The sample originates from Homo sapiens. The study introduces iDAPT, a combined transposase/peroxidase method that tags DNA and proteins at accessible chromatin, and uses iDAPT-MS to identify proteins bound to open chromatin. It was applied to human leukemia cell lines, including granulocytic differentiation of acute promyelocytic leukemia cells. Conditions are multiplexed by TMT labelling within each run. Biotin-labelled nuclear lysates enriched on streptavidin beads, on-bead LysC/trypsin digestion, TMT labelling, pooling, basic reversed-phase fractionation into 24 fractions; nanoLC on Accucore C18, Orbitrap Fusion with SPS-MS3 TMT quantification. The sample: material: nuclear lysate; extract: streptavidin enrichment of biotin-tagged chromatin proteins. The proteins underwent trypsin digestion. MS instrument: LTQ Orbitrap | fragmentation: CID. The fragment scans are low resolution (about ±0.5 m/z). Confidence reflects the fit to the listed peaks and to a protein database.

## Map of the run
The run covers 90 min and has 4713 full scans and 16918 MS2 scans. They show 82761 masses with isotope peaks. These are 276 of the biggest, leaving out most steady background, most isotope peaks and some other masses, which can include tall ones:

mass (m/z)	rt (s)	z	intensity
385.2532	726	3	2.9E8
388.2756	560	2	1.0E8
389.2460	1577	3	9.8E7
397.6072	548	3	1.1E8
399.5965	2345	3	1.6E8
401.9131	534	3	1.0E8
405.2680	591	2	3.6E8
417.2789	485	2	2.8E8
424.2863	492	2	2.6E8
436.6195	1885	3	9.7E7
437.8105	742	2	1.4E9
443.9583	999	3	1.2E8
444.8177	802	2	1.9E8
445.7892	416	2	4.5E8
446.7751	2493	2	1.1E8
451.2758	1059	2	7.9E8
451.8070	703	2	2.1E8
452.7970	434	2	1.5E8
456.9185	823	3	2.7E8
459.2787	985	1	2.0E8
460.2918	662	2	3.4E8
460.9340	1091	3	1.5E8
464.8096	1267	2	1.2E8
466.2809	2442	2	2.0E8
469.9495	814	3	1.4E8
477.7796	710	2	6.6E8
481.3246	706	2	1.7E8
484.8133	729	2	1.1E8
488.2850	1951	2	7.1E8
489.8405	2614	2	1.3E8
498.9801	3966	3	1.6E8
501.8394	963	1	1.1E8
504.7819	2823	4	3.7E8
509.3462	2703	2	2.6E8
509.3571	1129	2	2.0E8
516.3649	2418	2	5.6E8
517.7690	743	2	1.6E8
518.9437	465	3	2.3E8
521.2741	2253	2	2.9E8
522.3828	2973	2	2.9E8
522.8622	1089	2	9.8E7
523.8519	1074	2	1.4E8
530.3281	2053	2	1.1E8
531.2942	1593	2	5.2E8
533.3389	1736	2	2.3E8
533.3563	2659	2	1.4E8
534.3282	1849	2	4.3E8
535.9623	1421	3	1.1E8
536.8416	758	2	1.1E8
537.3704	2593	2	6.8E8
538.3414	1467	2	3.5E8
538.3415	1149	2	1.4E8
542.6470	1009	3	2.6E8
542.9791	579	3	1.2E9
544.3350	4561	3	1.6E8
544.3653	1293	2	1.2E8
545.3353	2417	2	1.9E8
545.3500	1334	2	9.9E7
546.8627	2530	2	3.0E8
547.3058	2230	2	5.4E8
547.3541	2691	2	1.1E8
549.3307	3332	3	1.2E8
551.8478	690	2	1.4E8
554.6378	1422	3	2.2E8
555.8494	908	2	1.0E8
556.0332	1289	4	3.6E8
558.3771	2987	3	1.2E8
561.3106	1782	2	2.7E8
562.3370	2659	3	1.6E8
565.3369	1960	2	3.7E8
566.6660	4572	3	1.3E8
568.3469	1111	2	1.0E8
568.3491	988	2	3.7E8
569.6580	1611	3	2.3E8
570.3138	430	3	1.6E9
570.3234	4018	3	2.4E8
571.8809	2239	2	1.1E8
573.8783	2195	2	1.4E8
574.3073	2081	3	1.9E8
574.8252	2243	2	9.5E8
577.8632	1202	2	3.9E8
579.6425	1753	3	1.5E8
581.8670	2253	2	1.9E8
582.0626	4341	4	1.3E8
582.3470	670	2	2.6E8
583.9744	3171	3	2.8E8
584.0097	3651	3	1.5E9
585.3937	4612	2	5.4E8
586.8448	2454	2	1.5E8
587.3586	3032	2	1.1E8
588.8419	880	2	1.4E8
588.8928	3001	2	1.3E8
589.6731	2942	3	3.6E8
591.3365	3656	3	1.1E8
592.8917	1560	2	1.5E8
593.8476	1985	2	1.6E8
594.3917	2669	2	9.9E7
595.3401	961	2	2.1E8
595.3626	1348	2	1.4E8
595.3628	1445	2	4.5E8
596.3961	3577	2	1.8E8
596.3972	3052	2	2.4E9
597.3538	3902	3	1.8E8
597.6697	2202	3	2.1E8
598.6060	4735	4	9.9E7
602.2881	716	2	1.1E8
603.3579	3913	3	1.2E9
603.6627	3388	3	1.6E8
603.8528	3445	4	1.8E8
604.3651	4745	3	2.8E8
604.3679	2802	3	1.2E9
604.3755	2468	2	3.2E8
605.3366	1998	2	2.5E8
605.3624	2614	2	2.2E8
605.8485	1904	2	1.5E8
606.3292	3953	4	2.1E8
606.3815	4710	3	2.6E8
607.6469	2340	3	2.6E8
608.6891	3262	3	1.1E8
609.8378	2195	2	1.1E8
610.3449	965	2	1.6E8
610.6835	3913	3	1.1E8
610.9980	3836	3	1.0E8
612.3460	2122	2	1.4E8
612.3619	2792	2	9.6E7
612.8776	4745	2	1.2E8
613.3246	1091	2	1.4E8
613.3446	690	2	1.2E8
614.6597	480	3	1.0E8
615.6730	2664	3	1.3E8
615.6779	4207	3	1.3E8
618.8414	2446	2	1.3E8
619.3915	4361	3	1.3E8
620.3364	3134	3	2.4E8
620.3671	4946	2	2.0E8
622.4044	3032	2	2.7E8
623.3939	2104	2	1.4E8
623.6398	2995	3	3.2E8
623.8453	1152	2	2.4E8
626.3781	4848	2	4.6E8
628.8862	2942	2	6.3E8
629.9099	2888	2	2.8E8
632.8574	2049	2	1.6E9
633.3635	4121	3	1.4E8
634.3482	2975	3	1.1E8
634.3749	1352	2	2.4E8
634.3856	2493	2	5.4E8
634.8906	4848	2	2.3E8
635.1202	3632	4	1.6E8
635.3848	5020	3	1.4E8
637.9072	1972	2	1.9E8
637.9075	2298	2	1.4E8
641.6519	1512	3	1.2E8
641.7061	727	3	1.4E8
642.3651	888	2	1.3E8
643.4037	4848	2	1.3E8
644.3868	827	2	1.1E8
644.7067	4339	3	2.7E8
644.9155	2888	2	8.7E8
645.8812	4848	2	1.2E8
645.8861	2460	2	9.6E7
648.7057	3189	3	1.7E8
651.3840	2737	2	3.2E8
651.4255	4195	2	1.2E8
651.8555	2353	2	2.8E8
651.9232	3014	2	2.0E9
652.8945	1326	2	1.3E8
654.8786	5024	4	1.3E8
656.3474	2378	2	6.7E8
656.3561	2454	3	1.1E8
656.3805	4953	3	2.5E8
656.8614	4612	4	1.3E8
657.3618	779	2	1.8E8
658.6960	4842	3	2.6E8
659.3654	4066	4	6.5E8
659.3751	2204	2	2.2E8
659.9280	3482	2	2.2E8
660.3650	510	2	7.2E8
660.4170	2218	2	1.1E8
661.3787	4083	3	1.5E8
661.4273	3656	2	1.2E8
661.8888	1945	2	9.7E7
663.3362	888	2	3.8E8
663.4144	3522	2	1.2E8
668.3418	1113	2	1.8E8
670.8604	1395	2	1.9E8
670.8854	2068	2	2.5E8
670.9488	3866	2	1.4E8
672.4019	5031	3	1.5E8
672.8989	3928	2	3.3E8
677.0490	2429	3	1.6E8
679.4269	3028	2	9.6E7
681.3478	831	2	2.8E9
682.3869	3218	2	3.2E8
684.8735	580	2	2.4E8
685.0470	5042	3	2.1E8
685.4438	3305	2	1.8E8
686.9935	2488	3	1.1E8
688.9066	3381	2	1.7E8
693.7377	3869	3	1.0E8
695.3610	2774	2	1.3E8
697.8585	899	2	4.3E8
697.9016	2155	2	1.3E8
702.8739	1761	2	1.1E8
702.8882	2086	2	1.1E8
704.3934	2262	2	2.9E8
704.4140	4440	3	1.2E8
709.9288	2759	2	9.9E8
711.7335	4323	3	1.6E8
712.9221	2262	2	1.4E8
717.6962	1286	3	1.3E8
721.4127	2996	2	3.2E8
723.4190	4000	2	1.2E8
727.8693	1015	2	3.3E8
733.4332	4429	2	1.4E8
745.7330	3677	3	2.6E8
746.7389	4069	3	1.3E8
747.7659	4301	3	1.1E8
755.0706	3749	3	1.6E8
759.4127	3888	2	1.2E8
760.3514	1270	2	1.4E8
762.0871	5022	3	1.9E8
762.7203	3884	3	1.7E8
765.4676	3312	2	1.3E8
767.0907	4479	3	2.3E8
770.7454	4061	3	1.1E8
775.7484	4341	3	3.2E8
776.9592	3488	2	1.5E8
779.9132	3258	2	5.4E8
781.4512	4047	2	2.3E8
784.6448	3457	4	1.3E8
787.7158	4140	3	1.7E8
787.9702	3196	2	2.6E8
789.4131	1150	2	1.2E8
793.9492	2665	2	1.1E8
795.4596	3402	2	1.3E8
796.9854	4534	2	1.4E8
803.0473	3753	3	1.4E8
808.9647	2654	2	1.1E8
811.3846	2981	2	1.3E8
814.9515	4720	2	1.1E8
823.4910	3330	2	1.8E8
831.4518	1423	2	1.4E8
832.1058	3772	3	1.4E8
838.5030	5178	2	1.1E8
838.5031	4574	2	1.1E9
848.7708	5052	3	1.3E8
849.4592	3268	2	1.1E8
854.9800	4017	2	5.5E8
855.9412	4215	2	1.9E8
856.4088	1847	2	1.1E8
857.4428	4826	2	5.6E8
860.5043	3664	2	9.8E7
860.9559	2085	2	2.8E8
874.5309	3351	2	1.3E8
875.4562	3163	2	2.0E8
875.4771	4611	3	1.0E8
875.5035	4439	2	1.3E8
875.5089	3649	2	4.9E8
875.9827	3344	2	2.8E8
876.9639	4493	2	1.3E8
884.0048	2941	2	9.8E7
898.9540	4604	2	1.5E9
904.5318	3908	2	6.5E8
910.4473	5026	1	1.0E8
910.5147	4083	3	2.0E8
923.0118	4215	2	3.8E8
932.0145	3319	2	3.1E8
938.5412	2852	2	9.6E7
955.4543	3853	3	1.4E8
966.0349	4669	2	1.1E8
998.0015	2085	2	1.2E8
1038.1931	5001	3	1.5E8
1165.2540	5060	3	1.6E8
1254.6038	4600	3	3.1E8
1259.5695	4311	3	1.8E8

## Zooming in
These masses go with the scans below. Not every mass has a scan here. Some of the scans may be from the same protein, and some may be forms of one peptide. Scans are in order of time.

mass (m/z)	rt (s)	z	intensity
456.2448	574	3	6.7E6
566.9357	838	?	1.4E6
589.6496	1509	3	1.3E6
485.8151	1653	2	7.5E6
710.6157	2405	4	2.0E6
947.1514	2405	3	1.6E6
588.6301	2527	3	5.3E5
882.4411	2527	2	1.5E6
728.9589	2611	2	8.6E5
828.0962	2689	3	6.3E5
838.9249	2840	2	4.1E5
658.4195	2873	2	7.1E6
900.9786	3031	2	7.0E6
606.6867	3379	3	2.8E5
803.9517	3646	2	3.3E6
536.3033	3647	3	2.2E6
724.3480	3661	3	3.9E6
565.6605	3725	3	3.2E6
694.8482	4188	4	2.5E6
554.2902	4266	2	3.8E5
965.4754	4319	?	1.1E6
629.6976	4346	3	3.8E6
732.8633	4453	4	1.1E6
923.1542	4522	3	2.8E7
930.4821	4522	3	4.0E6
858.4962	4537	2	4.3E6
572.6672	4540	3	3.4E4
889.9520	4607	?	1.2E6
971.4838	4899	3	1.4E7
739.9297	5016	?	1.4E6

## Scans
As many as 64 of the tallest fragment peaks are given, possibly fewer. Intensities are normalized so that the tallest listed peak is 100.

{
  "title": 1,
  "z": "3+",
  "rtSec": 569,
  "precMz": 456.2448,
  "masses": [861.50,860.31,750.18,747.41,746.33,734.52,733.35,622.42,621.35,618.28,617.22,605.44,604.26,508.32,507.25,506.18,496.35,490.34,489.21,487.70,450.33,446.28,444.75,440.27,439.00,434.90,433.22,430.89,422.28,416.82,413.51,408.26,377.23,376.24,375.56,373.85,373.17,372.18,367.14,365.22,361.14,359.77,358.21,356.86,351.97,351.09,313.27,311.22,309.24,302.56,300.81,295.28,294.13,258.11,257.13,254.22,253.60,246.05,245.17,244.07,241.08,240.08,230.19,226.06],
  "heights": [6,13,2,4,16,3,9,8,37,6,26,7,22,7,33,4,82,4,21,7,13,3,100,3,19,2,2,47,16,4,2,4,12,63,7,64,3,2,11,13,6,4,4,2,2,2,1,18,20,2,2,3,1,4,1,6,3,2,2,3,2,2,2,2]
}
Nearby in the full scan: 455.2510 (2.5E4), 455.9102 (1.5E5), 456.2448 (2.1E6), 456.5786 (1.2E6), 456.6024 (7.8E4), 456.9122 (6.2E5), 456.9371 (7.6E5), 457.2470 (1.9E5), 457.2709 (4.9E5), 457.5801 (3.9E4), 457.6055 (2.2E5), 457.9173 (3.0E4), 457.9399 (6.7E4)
Fragment annotation: 376.24 is y1, 507.25 is y2, 621.35 is y3, 311.22 is y3++, 375.56 is y4++, 361.14 is b1, 489.21 is b2, 617.22 is b3, 309.24 is b3++, 746.33 is b4, 373.85 is b4++, 860.31 is b5, 430.89 is b5++, 496.35 is b6++, 358.21 is y1-H2O, 604.26 is y3-NH3, 733.35 is y4-NH3, 367.14 is y4-NH3++ or y4-H2O++, 450.33 is precursor-H2O+++, 377.23 is y1 isotope, 508.32 is y2 isotope, 605.44 is y3-NH3 isotope, 618.28 is b3 isotope, 622.42 is y3 isotope, 734.52 is y4-NH3 isotope, 747.41 is b4 isotope, 861.50 is b5 isotope
Shortlist:
1) (+229.16)-MQQENMK(+229.16), 90%
2) (+229.16)-M(+15.99)EDEQLK(+229.16), 10%

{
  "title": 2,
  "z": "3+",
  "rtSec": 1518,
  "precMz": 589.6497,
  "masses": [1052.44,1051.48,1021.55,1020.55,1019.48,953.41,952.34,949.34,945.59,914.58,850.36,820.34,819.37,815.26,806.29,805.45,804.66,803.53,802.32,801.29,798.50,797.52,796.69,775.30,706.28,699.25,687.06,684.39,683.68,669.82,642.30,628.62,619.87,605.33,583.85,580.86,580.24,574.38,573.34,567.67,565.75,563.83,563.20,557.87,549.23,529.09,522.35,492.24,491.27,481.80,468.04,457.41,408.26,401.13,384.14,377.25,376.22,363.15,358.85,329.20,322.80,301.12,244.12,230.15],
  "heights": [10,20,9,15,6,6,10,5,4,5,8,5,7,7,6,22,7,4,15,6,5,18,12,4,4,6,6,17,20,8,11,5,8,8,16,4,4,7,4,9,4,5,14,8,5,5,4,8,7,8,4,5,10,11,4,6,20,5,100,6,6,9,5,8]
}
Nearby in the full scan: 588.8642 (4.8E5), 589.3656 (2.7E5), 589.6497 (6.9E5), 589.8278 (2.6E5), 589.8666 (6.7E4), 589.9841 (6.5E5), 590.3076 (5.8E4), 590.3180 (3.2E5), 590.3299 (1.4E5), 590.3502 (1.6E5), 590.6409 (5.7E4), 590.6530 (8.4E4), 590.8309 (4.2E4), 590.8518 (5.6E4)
Fragment annotation: 401.13 is y3, 642.30 is y5, 805.45 is y6, 952.34 is y7, 1051.48 is y8, 244.12 is b2++, 301.12 is b3++, 358.85 is b4++, 408.26 is b5++, 481.80 is b6++, 563.20 is b7++, 619.87 is b8++, 683.68 is b9++, 796.69 is b11++, 384.14 is y3-NH3, 699.25 is b4-NH3, 573.34 is a3, 806.29 is y6 isotope, 953.41 is y7 isotope, 1052.44 is y8 isotope
Shortlist:
1) (+229.16)-TRNDVFYLQPER, 99%
Protein: Zinc finger MYM-type protein 3 (ZMYM3, Q14202)

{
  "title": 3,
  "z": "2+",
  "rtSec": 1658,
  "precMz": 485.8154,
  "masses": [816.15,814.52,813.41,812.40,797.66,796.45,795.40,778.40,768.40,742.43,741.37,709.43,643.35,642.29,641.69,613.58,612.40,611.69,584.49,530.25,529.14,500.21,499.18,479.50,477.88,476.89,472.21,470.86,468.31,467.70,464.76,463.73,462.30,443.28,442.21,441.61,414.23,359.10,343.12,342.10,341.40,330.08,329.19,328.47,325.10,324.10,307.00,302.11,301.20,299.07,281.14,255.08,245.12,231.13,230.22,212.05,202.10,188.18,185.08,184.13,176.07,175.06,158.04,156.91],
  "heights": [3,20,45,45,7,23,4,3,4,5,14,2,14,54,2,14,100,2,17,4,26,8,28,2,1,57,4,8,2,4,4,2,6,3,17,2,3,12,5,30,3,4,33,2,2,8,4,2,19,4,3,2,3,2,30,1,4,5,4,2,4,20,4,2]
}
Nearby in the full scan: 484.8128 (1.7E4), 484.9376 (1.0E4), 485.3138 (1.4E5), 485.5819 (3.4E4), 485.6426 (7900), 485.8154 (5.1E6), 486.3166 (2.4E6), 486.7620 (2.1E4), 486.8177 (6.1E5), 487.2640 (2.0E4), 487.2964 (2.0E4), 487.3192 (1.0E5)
Fragment annotation: 175.06 is y1, 359.10 is y3, 472.21 is y4, 529.14 is y5, 642.29 is y6, 329.19 is b1, 442.21 is b2, 499.18 is b3, 612.40 is b4, 709.43 is b5, 796.45 is b6, 158.04 is y1-NH3, 245.12 is y2-NH3, 342.10 is y3-NH3, 778.40 is b6-H2O, 301.20 is a1, 414.23 is a2, 768.40 is a6, 476.89 is precursor-H2O++, 443.28 is b2 isotope, 500.21 is b3 isotope, 530.25 is y5 isotope, 613.58 is b4 isotope, 643.35 is y6 isotope
Shortlist:
1) (+229.16)-VLGLPSR, 90%
Protein: MICAL-like protein 2 (MICALL2, Q8IY33)

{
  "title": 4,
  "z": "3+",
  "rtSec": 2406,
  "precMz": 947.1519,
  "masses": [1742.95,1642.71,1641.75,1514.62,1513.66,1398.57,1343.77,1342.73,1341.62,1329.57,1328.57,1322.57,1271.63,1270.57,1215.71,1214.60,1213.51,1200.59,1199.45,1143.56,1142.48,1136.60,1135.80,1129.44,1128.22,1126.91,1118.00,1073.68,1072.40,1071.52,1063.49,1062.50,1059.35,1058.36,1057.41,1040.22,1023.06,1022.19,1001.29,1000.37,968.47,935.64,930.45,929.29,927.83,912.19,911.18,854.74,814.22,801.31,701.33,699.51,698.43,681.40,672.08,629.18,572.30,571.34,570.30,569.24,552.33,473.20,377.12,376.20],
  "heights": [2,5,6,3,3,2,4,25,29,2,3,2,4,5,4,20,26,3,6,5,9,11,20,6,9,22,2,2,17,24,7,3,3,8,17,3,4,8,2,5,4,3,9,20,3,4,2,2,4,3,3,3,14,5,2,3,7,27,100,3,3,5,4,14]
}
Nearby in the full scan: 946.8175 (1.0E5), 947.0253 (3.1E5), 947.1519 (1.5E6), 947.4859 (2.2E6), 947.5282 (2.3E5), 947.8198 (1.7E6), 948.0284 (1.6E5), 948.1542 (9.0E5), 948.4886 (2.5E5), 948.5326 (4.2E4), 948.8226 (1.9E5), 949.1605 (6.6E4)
Fragment annotation: 376.20 is y1, 473.20 is y2, 570.30 is y3, 698.43 is y4, 968.47 is y7, 701.33 is b5, 1071.52 is b8, 1142.48 is b9, 1213.51 is b10, 1270.57 is b11, 1341.62 is b12, 1398.57 is b13, 1513.66 is b14, 1641.75 is b16, 1022.19 is b20++, 1135.80 is b22++, 552.33 is y3-H2O, 681.40 is y4-NH3, 1062.50 is b21-H2O++, 1126.91 is b22-H2O++ or b22-NH3++, 377.12 is y1 isotope, 571.34 is y3 isotope, 699.51 is y4 isotope, 1072.40 is b8 isotope, 1143.56 is b9 isotope, 1214.60 is b10 isotope, 1271.63 is b11 isotope, 1342.73 is b12 isotope, 1514.62 is b14 isotope, 1642.71 is b16 isotope
Shortlist:
1) (+229.16)-AAAEELQEAAGAGDGATENGVQPPK(+229.16), 99%
Protein: Ribosome production factor 1 (RPF1, Q9H9Y2)

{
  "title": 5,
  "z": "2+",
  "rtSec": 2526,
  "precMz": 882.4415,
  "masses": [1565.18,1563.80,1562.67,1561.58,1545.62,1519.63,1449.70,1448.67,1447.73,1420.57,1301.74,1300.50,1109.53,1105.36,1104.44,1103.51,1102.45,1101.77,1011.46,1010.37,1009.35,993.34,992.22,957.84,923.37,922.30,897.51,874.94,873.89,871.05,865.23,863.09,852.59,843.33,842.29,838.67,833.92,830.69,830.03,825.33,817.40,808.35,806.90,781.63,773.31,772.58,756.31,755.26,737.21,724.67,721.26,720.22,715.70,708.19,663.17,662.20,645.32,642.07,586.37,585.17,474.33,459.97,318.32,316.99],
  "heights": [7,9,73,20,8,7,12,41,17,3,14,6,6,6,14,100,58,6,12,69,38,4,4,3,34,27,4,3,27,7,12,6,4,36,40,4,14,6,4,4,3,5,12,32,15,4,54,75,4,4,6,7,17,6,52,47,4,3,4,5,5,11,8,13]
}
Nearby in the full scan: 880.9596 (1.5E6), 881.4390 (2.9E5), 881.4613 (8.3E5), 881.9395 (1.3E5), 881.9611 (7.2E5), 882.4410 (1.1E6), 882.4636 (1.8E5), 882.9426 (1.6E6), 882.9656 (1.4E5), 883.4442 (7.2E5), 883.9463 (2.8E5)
Fragment annotation: 316.99 is y3, 662.20 is y6, 825.33 is y7, 922.30 is y8, 1009.35 is y9, 1420.57 is y14, 585.17 is b5, 755.26 is b7, 842.29 is b8, 1102.45 is b10, 1300.50 is b12, 1447.73 is b13, 1561.58 is b14, 808.35 is y7-NH3, 737.21 is b7-H2O
Shortlist:
1) (+229.16)-GGPGSAVSPYPTFNPS, 99%
Protein: Annexin A1 (ANXA1, P04083)

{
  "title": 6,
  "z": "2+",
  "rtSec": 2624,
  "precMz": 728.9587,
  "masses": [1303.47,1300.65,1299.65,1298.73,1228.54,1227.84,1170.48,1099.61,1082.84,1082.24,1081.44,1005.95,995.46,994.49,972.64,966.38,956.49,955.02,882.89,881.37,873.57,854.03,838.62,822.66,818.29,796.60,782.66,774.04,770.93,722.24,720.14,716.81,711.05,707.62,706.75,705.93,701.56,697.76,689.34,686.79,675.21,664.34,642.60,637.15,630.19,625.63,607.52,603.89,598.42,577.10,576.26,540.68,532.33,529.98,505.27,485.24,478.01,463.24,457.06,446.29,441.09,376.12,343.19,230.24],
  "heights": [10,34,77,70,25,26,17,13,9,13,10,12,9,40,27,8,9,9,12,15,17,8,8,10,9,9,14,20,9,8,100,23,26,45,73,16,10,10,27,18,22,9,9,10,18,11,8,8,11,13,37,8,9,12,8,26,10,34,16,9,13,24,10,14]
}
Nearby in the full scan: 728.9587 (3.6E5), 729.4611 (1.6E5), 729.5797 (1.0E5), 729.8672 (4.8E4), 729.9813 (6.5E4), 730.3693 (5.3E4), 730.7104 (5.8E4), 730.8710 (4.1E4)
Fragment annotation: 376.12 is y1, 463.24 is y2, 576.26 is y3, 675.21 is y4, 972.64 is y7, 1170.48 is y9, 485.24 is b3, 881.37 is b7, 994.49 is b8, 1081.44 is b9, 720.14 is precursor-H2O++, 577.10 is y3 isotope, 995.46 is b8 isotope
Shortlist:
1) (+229.16)-GPTPSLVLSK(+229.16), 99%
Protein: MICAL-like protein 2 (MICALL2, Q8IY33)

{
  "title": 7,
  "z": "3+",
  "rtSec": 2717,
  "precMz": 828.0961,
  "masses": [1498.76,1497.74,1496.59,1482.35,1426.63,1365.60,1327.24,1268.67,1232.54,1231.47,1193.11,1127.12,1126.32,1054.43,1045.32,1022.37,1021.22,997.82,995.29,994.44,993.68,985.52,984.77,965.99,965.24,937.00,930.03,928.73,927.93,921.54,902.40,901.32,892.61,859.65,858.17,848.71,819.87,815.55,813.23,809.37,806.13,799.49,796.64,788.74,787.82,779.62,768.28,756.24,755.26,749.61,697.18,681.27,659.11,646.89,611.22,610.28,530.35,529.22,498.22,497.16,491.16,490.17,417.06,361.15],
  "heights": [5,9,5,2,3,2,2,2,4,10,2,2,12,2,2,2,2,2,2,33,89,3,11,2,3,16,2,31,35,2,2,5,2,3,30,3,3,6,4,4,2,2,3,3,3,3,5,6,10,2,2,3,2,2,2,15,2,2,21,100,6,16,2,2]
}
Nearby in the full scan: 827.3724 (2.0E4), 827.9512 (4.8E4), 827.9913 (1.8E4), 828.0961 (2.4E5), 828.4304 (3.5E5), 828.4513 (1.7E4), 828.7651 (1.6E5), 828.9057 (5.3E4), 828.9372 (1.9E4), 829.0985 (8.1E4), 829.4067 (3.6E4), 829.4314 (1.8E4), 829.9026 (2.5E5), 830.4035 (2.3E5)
Fragment annotation: 497.16 is y5, 610.28 is y6, 681.27 is y7, 768.28 is y8, 1054.43 is y11, 361.15 is b1, 490.17 is b2, 755.26 is b5, 858.17 is b15++, 901.32 is b16++, 937.00 is b17++, 993.68 is b18++, 1126.32 is b21++, 1497.74 is b13-H2O, 927.93 is b17-H2O++, 984.77 is b18-H2O++ or b18-NH3++, 491.16 is b2 isotope, 498.22 is y5 isotope, 611.22 is y6 isotope, 1498.76 is b13-H2O isotope
Shortlist:
1) (+229.16)-MEPPAPLSTSSTSQASALPPAGR, 99%
Protein: MICAL-like protein 2 (MICALL2, Q8IY33)

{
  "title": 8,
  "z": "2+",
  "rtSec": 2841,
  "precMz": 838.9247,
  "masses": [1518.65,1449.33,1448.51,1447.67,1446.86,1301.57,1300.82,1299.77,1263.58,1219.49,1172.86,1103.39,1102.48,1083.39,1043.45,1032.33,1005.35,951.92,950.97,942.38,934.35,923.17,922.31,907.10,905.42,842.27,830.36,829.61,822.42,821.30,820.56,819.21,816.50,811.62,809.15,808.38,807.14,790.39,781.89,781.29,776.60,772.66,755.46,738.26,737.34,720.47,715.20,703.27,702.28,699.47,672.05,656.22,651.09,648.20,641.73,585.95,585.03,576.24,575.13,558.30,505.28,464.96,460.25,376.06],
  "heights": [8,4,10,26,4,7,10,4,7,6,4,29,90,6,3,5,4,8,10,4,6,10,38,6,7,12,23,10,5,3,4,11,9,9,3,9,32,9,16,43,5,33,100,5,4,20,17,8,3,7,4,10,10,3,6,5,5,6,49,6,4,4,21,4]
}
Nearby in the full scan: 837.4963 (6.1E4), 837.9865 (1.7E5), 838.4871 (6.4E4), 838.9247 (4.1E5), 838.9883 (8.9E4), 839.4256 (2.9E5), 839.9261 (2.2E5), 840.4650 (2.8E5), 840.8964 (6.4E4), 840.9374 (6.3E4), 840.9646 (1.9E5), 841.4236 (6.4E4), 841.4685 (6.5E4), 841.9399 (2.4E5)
Compared with scan 5, the neutral mass is about 87.03 Da lighter. The peaks in common include that scan's b5, b7, b8, b10, b12 and b13. Shifted by that mass: scan 5's y6 to 575.13 (y5 here), y7 to 738.26 (y6 here), y9 to 922.31 (y8 here).
Fragment annotation: 575.13 is y5, 738.26 is y6, 922.31 is y8, 585.03 is b5, 656.22 is b6, 755.46 is b7, 842.27 is b8, 1102.48 is b10, 1300.82 is b12, 1447.67 is b13, 460.25 is y4-H2O, 558.30 is y5-NH3, 905.42 is y8-NH3, 1219.49 is y12-NH3, 737.34 is b7-H2O, 829.61 is precursor-H2O++, 576.24 is y5 isotope, 923.17 is y8 isotope, 1103.39 is b10 isotope, 1448.51 is b13 isotope
Shortlist:
1) (+229.16)-GGPGSAVSPYPTFNP, 99%
Protein: Annexin A1 (ANXA1, P04083)

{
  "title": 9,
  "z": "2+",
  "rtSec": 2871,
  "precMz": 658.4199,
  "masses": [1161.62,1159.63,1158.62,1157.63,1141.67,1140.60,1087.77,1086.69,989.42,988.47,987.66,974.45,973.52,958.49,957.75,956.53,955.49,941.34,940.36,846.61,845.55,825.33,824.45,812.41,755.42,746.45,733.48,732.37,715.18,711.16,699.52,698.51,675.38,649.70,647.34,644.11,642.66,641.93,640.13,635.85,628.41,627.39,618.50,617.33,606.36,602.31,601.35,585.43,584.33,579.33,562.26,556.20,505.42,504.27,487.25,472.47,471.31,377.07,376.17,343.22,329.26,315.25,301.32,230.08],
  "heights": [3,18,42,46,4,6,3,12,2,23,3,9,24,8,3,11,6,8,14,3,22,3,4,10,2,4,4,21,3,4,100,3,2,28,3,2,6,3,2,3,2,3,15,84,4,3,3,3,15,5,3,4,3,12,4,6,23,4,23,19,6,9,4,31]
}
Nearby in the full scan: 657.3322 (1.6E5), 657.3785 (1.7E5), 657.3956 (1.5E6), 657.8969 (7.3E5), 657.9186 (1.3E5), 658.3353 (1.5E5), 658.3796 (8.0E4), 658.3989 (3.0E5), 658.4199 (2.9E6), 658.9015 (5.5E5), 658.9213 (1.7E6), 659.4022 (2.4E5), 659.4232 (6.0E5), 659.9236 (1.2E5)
Fragment annotation: 376.17 is y1, 504.27 is y2, 617.33 is y3, 732.37 is y4, 845.55 is y5, 973.52 is y6, 343.22 is b1, 471.31 is b2, 584.33 is b3, 699.52 is b4, 812.41 is b5, 940.36 is b6, 955.49 is y6-H2O, 956.53 is y6-NH3, 315.25 is a1, 377.07 is y1 isotope, 472.47 is b2 isotope, 505.42 is y2 isotope, 585.43 is b3 isotope, 618.50 is y3 isotope, 733.48 is y4 isotope, 846.61 is y5 isotope, 941.34 is b6 isotope, 974.45 is y6 isotope
Shortlist:
1) (+229.16)-LQLDLQK(+229.16), 99%
Protein: Intraflagellar transport protein 74 homolog (IFT74, Q96LB3)

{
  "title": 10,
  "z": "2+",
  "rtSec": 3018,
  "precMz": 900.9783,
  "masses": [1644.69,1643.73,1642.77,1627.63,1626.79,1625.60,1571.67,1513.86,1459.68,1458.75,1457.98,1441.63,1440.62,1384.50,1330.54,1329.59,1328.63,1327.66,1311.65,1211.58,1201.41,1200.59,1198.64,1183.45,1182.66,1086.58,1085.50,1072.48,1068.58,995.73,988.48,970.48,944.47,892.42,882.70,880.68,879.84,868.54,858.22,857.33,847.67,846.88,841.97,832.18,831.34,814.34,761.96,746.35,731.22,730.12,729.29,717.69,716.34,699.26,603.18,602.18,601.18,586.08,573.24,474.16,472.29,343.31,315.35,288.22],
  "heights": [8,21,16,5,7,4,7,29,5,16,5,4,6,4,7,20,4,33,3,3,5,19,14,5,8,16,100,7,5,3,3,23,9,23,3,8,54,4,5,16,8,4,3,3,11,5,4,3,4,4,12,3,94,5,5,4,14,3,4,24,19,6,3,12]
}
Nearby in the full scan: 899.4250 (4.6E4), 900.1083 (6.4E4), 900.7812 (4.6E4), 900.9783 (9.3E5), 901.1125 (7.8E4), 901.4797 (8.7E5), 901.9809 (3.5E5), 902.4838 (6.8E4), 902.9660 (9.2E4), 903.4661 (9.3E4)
Fragment annotation: 288.22 is y2, 474.16 is y4, 603.18 is y5, 716.34 is y6, 831.34 is y7, 944.47 is y8, 1072.48 is y9, 1200.59 is y10, 1329.59 is y11, 1458.75 is y12, 343.31 is b1, 472.29 is b2, 729.29 is b4, 857.33 is b5, 970.48 is b6, 1085.50 is b7, 1198.64 is b8, 1327.66 is b9, 1513.86 is b11, 1626.79 is b12, 699.26 is y6-NH3, 814.34 is y7-NH3, 1182.66 is y10-H2O, 1311.65 is y11-H2O, 1440.62 is y12-H2O, 1068.58 is b7-NH3, 315.35 is a1, 573.24 is a3, 601.18 is b3 or y10++, 730.12 is b4 isotope, 832.18 is y7 isotope, 858.22 is b5 isotope, 1086.58 is b7 isotope, 1201.41 is y10 isotope, 1328.63 is b9 isotope, 1330.54 is y11 isotope, 1459.68 is y12 isotope, 1627.63 is b12 isotope
Shortlist:
1) (+229.16)-LEEQQLDIEGELR, 99%
Protein: MICAL-like protein 2 (MICALL2, Q8IY33)

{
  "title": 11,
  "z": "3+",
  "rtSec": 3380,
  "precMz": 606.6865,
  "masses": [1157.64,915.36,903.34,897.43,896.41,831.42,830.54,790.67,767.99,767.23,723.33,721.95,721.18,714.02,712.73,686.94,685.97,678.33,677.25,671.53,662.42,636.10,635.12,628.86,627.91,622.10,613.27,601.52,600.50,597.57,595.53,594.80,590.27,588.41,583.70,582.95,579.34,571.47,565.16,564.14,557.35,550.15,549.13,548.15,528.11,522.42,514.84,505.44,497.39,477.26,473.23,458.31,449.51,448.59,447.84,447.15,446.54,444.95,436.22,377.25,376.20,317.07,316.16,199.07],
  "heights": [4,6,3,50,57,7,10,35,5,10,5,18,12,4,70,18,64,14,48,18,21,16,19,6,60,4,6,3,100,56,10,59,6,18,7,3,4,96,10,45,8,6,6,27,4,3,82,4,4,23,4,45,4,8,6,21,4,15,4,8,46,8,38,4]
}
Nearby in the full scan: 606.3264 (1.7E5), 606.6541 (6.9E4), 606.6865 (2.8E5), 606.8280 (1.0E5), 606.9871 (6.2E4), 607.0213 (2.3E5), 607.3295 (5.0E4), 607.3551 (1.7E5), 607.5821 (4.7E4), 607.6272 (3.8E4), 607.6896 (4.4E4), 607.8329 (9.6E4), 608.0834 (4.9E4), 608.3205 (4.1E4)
Fragment annotation: 376.20 is y1, 477.26 is y2, 564.14 is y3, 790.67 is y5, 903.34 is y6, 473.23 is b2, 915.36 is b6, 458.31 is b6++, 514.84 is b7++, 627.91 is b9++, 671.53 is b10++, 662.42 is b10-H2O++, 571.47 is y8++ or b8++, 677.25 is y4 or b4, 721.95 is b11++ or y11-H2O++, 377.25 is y1 isotope, 565.16 is y3 isotope
Shortlist:
1) (+229.16)-QDGFTHILLSTK(+229.16), 99%
Protein: Chromodomain Y-like protein (CDYL, Q9Y232)

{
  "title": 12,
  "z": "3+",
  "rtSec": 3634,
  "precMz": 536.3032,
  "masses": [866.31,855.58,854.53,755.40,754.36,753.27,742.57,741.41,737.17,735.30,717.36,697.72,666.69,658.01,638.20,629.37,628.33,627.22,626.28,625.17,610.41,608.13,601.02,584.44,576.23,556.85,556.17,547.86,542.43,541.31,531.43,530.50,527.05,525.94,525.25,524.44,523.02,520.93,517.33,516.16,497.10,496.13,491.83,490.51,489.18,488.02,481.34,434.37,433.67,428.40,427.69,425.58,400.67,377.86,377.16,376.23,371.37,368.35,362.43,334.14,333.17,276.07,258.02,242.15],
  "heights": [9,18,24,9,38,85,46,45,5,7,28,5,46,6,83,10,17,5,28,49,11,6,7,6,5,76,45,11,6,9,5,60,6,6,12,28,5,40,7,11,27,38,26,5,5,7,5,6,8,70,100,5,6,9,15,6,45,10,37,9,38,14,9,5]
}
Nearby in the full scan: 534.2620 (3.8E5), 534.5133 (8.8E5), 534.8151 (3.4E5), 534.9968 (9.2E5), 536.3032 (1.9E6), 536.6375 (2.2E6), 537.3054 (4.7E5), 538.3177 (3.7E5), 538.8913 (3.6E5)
Fragment annotation: 276.07 is y2, 333.17 is y3, 496.13 is y4, 625.17 is y5, 753.27 is y6, 377.16 is y6++, 866.31 is y7, 433.67 is y7++, 541.31 is b3, 628.33 is b4, 741.41 is b5, 854.53 is b6, 427.69 is b6++, 491.83 is b7++, 556.17 is b8++, 666.69 is b10++, 717.36 is b11++, 258.02 is y2-H2O, 735.30 is y6-H2O, 368.35 is y6-H2O++, 610.41 is b4-H2O, 530.50 is precursor-H2O+++, 754.36 is y6 isotope
Shortlist:
1) (+229.16)-TPISLLQEYGTR, 99%
Protein: RISC-loading complex subunit TARBP2 (TARBP2, Q15633)

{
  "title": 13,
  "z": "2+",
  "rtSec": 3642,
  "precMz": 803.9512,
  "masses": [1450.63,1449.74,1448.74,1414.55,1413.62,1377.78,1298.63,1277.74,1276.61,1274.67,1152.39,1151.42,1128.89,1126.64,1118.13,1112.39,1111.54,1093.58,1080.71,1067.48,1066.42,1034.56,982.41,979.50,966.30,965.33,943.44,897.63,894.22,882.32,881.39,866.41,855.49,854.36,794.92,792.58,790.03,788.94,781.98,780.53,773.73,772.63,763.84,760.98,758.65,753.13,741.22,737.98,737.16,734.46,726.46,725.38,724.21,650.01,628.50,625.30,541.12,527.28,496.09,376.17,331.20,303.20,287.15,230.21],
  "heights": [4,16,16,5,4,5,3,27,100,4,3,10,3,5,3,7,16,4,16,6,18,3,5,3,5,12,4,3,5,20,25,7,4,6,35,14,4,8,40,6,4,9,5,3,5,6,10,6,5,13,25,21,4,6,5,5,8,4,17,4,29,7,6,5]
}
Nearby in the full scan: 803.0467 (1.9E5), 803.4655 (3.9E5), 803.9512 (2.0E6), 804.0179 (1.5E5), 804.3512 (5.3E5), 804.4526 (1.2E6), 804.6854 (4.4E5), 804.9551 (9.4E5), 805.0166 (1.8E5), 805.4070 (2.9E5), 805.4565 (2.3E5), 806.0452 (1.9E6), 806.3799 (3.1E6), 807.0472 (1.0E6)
The same neutral mass as scan 12, in a different charge state and at about the same time. The peaks in common include that scan's b3, b5, b6, y4, y5 and y7.
Fragment annotation: 496.09 is y4, 625.30 is y5, 866.41 is y7, 979.50 is y8, 1066.42 is y9, 1276.61 is y11, 331.20 is b1, 541.12 is b3, 741.22 is b5, 854.36 is b6, 982.41 is b7, 1111.54 is b8, 1274.67 is b9, 1093.58 is b8-H2O, 303.20 is a1, 794.92 is precursor-H2O++, 855.49 is b6 isotope, 1067.48 is y9 isotope, 1112.39 is b8 isotope, 1277.74 is y11 isotope
Shortlist:
1) (+229.16)-TPISLLQEYGTR, 99%
Protein: RISC-loading complex subunit TARBP2 (TARBP2, Q15633)

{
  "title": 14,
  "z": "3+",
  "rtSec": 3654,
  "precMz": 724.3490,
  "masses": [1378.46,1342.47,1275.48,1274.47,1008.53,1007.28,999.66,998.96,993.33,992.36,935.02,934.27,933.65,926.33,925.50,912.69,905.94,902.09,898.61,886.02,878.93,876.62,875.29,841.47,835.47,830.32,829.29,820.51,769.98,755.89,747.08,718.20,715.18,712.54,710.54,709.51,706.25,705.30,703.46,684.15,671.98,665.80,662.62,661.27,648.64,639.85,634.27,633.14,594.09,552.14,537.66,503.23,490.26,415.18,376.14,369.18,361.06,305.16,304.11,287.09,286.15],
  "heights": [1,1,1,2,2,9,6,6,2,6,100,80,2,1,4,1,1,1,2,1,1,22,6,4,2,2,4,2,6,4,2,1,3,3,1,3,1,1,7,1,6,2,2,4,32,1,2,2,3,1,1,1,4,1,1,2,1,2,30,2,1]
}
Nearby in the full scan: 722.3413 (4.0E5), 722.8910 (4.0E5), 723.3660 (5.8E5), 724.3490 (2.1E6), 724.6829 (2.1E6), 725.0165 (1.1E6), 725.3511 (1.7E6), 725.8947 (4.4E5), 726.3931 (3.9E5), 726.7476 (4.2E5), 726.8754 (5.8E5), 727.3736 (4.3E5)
Fragment annotation: 304.11 is y2, 633.14 is y5, 875.29 is y7, 841.47 is y15++, 490.26 is b2, 934.27 is b15++, 998.96 is b16++, 925.50 is b15-H2O++, 648.64 is y11++ or b10++, 876.62 is b6 or b14++
Shortlist:
1) (+229.16)-MESGIEPSVDLETLDER, carrying a sodium ion in place of a proton (+21.982 Da) at an undetermined site, 90%
Protein: Glucose-induced degradation protein 8 homolog (GID8, Q9NWU2)

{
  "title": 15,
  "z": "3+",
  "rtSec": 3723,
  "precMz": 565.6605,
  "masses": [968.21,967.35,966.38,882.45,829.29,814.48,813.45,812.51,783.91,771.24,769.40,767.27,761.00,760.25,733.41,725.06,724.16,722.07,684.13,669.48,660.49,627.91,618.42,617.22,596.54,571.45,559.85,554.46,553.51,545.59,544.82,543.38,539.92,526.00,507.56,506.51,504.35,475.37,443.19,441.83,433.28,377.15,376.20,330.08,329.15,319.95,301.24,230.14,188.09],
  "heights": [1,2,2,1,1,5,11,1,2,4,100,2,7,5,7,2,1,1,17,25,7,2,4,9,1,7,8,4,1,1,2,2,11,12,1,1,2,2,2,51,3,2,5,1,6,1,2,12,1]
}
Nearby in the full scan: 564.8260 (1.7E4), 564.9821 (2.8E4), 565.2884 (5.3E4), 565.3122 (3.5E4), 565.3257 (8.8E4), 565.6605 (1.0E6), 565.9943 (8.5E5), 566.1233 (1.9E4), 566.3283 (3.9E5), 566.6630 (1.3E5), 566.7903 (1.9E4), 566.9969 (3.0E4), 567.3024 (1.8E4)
Fragment annotation: 376.20 is y1, 617.22 is y3, 441.83 is y5++, 329.15 is b1, 571.45 is b3, 813.45 is b5, 539.92 is b7++, 660.49 is b9++, 301.24 is a1, 543.38 is a3, 684.13 is y9++ or b4, 559.85 is precursor-H2O+++, 377.15 is y1 isotope, 814.48 is b5 isotope
Shortlist:
1) (+229.16)-VLELENELQK(+229.16), carrying a sodium ion in place of a proton (+21.982 Da) at an undetermined site, 90%
Protein: Huntingtin-interacting protein 1 (HIP1, O00291)

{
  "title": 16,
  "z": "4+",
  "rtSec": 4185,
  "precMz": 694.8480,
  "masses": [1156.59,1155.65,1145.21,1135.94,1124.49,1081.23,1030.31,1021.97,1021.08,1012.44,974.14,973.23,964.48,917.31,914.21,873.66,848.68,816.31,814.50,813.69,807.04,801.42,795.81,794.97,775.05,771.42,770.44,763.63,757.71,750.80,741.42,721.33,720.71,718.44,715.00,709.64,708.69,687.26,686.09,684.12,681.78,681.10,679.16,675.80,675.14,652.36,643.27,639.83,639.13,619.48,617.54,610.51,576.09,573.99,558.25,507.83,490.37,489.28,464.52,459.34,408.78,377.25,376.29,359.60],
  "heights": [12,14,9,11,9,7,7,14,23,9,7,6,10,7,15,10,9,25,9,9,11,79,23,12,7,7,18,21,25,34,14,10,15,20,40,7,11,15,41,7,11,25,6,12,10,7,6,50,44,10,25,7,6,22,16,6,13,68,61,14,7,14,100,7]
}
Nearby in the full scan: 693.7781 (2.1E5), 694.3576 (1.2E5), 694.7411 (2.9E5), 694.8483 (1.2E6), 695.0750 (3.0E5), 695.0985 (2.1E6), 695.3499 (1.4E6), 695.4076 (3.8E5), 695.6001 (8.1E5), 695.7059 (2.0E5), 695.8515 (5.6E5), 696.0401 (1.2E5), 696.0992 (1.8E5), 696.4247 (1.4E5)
Fragment annotation: 376.29 is y1, 489.28 is y2, 617.54 is y3, 718.44 is y4, 359.60 is y4++, 576.09 is y8++, 619.48 is y9++, 750.80 is y11++, 558.25 is b3, 816.31 is b5, 917.31 is b6, 770.44 is b11++, 973.23 is b15++, 964.48 is b15-H2O++, 1021.08 is b16-H2O++, 377.25 is y1 isotope, 490.37 is y2 isotope
Shortlist:
1) (+229.16)-SQIEETDNMDFSSMTLTQIK(+229.16), 99%
Protein: Huntingtin-interacting protein 1 (HIP1, O00291)

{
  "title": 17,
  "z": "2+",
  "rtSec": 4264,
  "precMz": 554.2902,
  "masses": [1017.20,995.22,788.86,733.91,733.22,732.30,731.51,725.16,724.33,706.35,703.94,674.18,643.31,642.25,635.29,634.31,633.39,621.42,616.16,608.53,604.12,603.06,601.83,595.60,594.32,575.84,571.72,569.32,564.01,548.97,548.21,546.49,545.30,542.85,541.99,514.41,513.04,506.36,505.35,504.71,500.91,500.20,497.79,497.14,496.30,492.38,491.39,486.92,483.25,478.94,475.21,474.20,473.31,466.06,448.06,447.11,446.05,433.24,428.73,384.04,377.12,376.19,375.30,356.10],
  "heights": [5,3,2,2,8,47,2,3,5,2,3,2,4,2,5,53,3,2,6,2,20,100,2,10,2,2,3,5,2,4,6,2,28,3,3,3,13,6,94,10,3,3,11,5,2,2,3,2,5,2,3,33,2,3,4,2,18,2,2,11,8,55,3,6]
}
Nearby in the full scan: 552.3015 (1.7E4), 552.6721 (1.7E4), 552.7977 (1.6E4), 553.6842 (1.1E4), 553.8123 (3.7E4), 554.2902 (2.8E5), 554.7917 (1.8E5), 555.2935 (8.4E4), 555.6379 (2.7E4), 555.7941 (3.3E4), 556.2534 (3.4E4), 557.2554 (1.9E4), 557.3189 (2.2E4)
Fragment annotation: 603.06 is y3, 732.30 is y4, 505.35 is b4, 616.16 is b5-NH3, 376.19 is y1 or b3, 545.30 is precursor-H2O++, 506.36 is b4 isotope, 604.12 is y3 isotope, 733.22 is y4 isotope
Shortlist:
1) (+42.01)-MMAEQVK(+229.16), 65%
Protein: SLAIN motif-containing protein 1 (SLAIN1, Q8ND83), if the peptide is right

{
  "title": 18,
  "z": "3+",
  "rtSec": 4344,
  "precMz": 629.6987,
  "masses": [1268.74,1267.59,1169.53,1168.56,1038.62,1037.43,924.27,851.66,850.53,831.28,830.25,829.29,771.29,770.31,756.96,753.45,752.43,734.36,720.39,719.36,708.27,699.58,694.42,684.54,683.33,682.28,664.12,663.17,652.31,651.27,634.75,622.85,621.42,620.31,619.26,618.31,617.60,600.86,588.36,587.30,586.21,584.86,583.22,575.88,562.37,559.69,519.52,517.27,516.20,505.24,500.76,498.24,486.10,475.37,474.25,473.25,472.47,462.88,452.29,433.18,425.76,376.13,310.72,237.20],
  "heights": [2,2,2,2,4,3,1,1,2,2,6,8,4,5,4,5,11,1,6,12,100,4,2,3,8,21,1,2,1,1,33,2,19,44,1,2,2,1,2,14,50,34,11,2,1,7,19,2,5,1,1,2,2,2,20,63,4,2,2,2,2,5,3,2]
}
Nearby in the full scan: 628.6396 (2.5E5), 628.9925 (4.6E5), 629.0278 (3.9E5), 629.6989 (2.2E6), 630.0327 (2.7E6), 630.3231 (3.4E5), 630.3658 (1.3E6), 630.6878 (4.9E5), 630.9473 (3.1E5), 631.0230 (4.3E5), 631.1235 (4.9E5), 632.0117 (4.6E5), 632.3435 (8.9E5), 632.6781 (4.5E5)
Fragment annotation: 376.13 is y1, 473.25 is y2, 620.31 is y3, 310.72 is y3++, 719.36 is y4, 850.53 is y5, 586.21 is b3, 683.33 is b4, 770.31 is b5, 1037.43 is b8, 519.52 is b8++, 1168.56 is b9, 584.86 is b9++, 1267.59 is b10, 634.75 is b10++, 752.43 is b5-H2O, 708.27 is b11++ or y11++, 474.25 is y2 isotope, 587.30 is b3 isotope, 621.42 is y3 isotope, 720.39 is y4 isotope, 753.45 is b5-H2O isotope, 851.66 is y5 isotope, 1169.53 is b9 isotope, 1268.74 is b10 isotope
Shortlist:
1) (+229.16)-DQIPSPGLMVFPK(+229.16), 99%
Protein: Sodium/potassium-transporting ATPase subunit beta-3 (ATP1B3, P54709)

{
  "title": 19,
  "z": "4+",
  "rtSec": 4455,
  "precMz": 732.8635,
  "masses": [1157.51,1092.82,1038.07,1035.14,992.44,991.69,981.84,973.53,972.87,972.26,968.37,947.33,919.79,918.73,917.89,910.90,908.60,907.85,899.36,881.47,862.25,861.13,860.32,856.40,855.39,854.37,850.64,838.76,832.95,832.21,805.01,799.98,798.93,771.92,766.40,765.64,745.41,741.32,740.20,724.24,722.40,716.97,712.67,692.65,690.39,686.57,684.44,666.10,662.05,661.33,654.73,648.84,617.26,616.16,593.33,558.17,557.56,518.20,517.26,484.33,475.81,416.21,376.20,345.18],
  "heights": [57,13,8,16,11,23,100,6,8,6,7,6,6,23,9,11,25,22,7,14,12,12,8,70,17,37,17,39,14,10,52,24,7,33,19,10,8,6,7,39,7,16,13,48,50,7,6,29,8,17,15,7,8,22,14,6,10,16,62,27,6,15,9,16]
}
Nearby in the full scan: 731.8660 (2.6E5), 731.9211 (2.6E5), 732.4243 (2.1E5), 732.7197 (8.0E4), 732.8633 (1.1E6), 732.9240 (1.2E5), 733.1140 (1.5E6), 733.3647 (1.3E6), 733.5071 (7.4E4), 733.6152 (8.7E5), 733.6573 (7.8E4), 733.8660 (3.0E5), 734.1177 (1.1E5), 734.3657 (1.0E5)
Fragment annotation: 345.18 is y3, 416.21 is y4, 517.26 is y5, 616.16 is y6, 745.41 is y7, 860.32 is y8, 947.33 is y9, 799.98 is y15++, 850.64 is y16++, 907.85 is y17++, 981.84 is y18++, 1038.07 is y19++, 692.65 is y19+++, 593.33 is b3, 740.20 is b4, 854.37 is b5, 861.13 is b13++, 917.89 is b14++, 991.69 is b15++, 1035.14 is b16++, 1092.82 is b17++, 1157.51 is b18++, 722.40 is b4-H2O, 654.73 is y12++ or y18+++, 518.20 is y5 isotope, 617.26 is y6 isotope, 855.39 is b5 isotope
Shortlist:
1) (+229.16)-SYLFNIM(+15.99)DTPGHVNFSDEVTAGLR, 99%
Protein: 116 kDa U5 small nuclear ribonucleoprotein component (EFTUD2, Q15029)

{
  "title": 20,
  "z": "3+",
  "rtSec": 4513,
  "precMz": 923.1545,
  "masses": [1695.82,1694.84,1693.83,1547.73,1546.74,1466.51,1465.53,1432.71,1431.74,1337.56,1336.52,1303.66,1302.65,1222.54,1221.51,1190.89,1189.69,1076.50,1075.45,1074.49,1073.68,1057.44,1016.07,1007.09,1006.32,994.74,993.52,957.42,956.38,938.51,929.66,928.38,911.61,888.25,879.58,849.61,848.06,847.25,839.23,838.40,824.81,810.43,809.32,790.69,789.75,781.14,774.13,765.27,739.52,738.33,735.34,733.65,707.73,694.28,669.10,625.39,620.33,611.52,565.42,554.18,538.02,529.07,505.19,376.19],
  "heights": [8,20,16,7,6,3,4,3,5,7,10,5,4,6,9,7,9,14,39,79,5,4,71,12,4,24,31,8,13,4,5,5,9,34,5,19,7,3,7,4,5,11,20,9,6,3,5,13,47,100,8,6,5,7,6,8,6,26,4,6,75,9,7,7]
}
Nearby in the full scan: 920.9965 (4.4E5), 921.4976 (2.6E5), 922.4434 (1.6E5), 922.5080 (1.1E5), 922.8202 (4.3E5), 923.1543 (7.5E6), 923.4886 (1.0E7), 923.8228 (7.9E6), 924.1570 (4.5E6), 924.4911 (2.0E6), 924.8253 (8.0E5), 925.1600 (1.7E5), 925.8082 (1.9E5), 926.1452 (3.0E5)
Fragment annotation: 376.19 is y1, 505.19 is y2, 620.33 is y3, 735.34 is y4, 1074.49 is y7, 538.02 is y7++, 1221.51 is y8, 611.52 is y8++, 1336.52 is y9, 1465.53 is y10, 789.75 is y11++, 888.25 is y13++, 938.51 is y14++, 625.39 is b4, 738.33 is b5, 993.52 is b8, 1189.69 is b10, 1302.65 is b11, 1431.74 is b12, 1546.74 is b13, 1693.83 is b14, 1057.44 is y7-NH3, 838.40 is b14-H2O++, 739.52 is b5 isotope, 1075.45 is y7 isotope, 1190.89 is b10 isotope, 1222.54 is y8 isotope, 1337.56 is y9 isotope, 1432.71 is b12 isotope, 1466.51 is y10 isotope, 1547.73 is b13 isotope, 1694.84 is b14 isotope
Shortlist:
1) (+229.16)-APLNIPGTPVLEDFPQNDDEK(+229.16), 99%
Protein: Condensin complex subunit 2 (NCAPH, Q15003)

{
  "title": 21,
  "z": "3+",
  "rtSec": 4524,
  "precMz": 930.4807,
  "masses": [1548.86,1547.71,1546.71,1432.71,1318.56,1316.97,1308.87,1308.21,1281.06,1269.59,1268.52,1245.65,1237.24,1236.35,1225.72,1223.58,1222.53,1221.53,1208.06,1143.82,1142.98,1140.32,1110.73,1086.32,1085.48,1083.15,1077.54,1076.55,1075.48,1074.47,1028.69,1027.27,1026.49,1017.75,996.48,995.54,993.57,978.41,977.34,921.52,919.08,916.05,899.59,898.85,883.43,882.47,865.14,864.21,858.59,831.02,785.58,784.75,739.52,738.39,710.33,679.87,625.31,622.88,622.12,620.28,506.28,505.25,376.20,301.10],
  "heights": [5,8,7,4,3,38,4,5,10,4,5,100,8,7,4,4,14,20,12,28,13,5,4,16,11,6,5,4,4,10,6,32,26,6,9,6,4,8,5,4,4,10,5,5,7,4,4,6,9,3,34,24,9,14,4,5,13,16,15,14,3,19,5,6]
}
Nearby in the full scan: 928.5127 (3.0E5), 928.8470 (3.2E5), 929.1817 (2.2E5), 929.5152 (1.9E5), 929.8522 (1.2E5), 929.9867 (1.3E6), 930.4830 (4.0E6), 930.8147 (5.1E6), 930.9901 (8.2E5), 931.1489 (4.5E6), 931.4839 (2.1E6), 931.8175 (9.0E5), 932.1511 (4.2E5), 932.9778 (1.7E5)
Relative to scan 20, the neutral mass is about 21.98 Da heavier. Shared peaks include scan 20's b4, b5, b8, y1, y2, y3, y7 and y8. Moved by the same mass, divided by the ion's charge: scan 20's y13++ to 898.85.
Fragment annotation: 376.20 is y1, 505.25 is y2, 620.28 is y3, 977.34 is y6, 1074.47 is y7, 1221.53 is y8, 679.87 is y9++, 898.85 is y13++, 978.41 is y15++, 1026.49 is y16++, 1083.15 is y17++, 301.10 is b1, 625.31 is b4, 738.39 is b5, 993.57 is b8, 784.75 is b13++, 858.59 is b14++, 1085.48 is b18++, 1142.98 is b19++, 1208.06 is b20++, 506.28 is y2 isotope, 1075.48 is y7 isotope, 1222.53 is y8 isotope
Shortlist:
1) (+229.16)-APLNIPGTPVLEDFPQNDDEK(+229.16) plus a sodium ion in place of a proton (+21.982 Da), site not determined, 90%
Protein: Condensin complex subunit 2 (NCAPH, Q15003)

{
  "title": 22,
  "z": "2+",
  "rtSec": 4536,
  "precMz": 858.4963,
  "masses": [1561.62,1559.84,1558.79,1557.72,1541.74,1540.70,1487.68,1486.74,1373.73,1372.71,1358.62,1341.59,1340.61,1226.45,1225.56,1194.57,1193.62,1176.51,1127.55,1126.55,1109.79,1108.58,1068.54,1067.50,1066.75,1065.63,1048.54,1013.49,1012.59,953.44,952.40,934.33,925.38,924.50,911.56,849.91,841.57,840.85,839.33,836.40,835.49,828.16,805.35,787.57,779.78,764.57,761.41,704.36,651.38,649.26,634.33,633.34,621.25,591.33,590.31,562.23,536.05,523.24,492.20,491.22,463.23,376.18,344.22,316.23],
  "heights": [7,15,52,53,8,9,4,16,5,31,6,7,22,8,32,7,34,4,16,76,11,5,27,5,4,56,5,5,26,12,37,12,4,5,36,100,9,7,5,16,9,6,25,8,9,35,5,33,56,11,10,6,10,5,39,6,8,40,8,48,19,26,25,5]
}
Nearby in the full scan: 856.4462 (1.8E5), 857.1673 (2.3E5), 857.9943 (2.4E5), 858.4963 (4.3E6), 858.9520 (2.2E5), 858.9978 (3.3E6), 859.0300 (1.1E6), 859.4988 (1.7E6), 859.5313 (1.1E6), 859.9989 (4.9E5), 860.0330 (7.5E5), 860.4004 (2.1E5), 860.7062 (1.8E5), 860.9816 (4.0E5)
Fragment annotation: 376.18 is y1, 523.24 is y2, 651.38 is y3, 764.57 is y4, 911.56 is y5, 1012.59 is y6, 1126.55 is y7, 1225.56 is y8, 1372.71 is y9, 344.22 is b1, 491.22 is b2, 590.31 is b3, 704.36 is b4, 805.35 is b5, 952.40 is b6, 1065.63 is b7, 1193.62 is b8, 1340.61 is b9, 633.34 is y3-H2O, 634.33 is y3-NH3, 1108.58 is y7-H2O, 934.33 is b6-H2O, 1048.54 is b7-NH3, 1176.51 is b8-NH3, 316.23 is a1, 463.23 is a2, 562.23 is a3, 924.50 is a6, 849.91 is precursor-H2O++, 492.20 is b2 isotope, 591.33 is b3 isotope, 953.44 is b6 isotope, 1013.49 is y6 isotope, 1066.75 is b7 isotope, 1127.55 is y7 isotope, 1194.57 is b8 isotope, 1226.45 is y8 isotope, 1341.59 is b9 isotope, 1373.73 is y9 isotope
Shortlist:
1) (+229.16)-NFVNTFIQFK(+229.16), 99%
Protein: Chromodomain Y-like protein (CDYL, Q9Y232) (or a close relative)

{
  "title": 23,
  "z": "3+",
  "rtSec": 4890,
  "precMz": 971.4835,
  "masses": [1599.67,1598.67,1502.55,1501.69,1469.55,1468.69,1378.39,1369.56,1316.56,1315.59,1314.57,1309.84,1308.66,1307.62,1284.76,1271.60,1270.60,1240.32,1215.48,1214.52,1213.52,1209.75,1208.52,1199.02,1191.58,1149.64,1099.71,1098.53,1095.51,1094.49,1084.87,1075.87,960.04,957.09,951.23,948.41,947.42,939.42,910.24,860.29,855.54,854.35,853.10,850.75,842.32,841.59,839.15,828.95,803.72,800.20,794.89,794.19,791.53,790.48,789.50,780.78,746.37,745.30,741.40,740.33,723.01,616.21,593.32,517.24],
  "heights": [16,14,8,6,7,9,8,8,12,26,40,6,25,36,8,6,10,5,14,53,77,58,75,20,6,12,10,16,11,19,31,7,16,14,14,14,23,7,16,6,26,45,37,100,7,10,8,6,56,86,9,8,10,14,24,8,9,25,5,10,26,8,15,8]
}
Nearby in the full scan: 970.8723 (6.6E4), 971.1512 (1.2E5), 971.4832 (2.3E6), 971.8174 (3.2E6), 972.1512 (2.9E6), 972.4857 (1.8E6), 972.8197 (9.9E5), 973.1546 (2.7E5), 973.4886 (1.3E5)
Compared with scan 19, this peptide measures about 16.00 Da lighter. Recurring here: that scan's b4, b5, y5, y6, y7, y9, y15++ and y16++. Shifted by that mass, divided by the ion's charge: scan 19's b13++ to 853.10, b14++ to 910.24, b17++ to 1084.87.
Fragment annotation: 517.24 is y5, 616.21 is y6, 745.30 is y7, 947.42 is y9, 1094.49 is y10, 1208.52 is y11, 1307.62 is y12, 723.01 is y13++, 1501.69 is y14, 1598.67 is y15, 800.20 is y15++, 850.75 is y16++, 593.32 is b3, 740.33 is b4, 854.35 is b5, 1098.53 is b7, 1213.52 is b8, 1314.57 is b9, 1468.69 is b11, 803.72 is b12++, 853.10 is b13++, 910.24 is b14++, 1084.87 is b17++, 1199.02 is b19++, 1284.76 is b21++, 1369.56 is b23++, 1191.58 is y11-NH3, 841.59 is y16-H2O++, 939.42 is a6, 741.40 is b4 isotope, 746.37 is y7 isotope, 855.54 is b5 isotope, 948.41 is y9 isotope, 1095.51 is y10 isotope, 1099.71 is b7 isotope, 1214.52 is b8 isotope, 1308.66 is y12 isotope, 1315.59 is b9 isotope, 1469.55 is b11 isotope, 1599.67 is y15 isotope
Shortlist:
1) (+229.16)-SYLFNIMDTPGHVNFSDEVTAGLR, 99%
Protein: 116 kDa U5 small nuclear ribonucleoprotein component (EFTUD2, Q15029)

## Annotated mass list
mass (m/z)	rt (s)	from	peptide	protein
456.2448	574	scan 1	(+229.16)-MQQENMK(+229.16)	-
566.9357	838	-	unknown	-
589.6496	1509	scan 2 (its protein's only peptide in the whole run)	(+229.16)-TRNDVFYLQPER	ZMYM3 (rests on one peptide)
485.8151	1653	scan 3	(+229.16)-VLGLPSR	MICALL2
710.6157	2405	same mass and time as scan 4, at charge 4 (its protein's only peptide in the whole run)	(+229.16)-AAAEELQEAAGAGDGATENGVQPPK(+229.16)	RPF1 (rests on one peptide)
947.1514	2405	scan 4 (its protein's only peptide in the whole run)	(+229.16)-AAAEELQEAAGAGDGATENGVQPPK(+229.16)	RPF1 (rests on one peptide)
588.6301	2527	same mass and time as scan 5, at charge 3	(+229.16)-GGPGSAVSPYPTFNPS	ANXA1
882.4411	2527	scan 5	(+229.16)-GGPGSAVSPYPTFNPS	ANXA1
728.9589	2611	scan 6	(+229.16)-GPTPSLVLSK(+229.16)	MICALL2
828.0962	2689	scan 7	(+229.16)-MEPPAPLSTSSTSQASALPPAGR	MICALL2
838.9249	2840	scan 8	(+229.16)-GGPGSAVSPYPTFNP	ANXA1
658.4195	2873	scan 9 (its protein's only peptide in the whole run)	(+229.16)-LQLDLQK(+229.16)	IFT74 (rests on one peptide)
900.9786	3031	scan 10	(+229.16)-LEEQQLDIEGELR	MICALL2
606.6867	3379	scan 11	(+229.16)-QDGFTHILLSTK(+229.16)	CDYL
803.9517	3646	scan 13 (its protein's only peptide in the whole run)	(+229.16)-TPISLLQEYGTR	TARBP2 (rests on one peptide)
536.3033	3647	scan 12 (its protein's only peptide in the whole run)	(+229.16)-TPISLLQEYGTR	TARBP2 (rests on one peptide)
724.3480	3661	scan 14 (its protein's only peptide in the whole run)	(+229.16)-MESGIEPSVDLETLDER, carrying a sodium ion in place of a proton (+21.982 Da) at an undetermined site	GID8 (rests on one peptide)
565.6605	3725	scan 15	(+229.16)-VLELENELQK(+229.16) with a sodium ion in place of a proton (+21.982 Da) (unlocalised)	HIP1
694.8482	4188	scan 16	(+229.16)-SQIEETDNMDFSSMTLTQIK(+229.16)	HIP1
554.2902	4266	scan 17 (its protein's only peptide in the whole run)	(+42.01)-MMAEQVK(+229.16) (uncertain)	SLAIN1, if the peptide is right (rests on one peptide)
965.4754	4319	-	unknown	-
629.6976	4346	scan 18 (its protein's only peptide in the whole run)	(+229.16)-DQIPSPGLMVFPK(+229.16)	ATP1B3 (rests on one peptide)
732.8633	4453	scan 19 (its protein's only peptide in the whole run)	(+229.16)-SYLFNIM(+15.99)DTPGHVNFSDEVTAGLR	EFTUD2 (rests on one peptide)
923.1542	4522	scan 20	(+229.16)-APLNIPGTPVLEDFPQNDDEK(+229.16)	NCAPH
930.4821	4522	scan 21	(+229.16)-APLNIPGTPVLEDFPQNDDEK(+229.16) with a sodium ion in place of a proton (+21.982 Da) (unlocalised)	NCAPH
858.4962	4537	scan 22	(+229.16)-NFVNTFIQFK(+229.16)	CDYL (or a close relative)
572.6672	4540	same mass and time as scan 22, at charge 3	(+229.16)-NFVNTFIQFK(+229.16)	CDYL (or a close relative)
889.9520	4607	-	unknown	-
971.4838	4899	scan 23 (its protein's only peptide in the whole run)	(+229.16)-SYLFNIMDTPGHVNFSDEVTAGLR	EFTUD2 (rests on one peptide)
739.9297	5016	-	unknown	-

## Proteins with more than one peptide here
- Scans 3, 6, 7 and 10: 4 peptides of MICAL-like protein 2 (MICALL2, Q8IY33). These scans cover residues 436-445, 507-536 and 807-819 of its 904 residues.
- Scans 5 and 8: 2 peptides of Annexin A1 (ANXA1, P04083). These scans cover residues 30-45 of its 346 residues.
- Scans 11 and 22: 2 peptides of Chromodomain Y-like protein (CDYL, Q9Y232). These scans cover residues 349-360 and 429-438 of its 598 residues. 1 of the peptides could also come from a close relative.
- Scans 15 and 16: 2 peptides of Huntingtin-interacting protein 1 (HIP1, O00291). These scans cover residues 958-977 and 987-996 of its 1037 residues.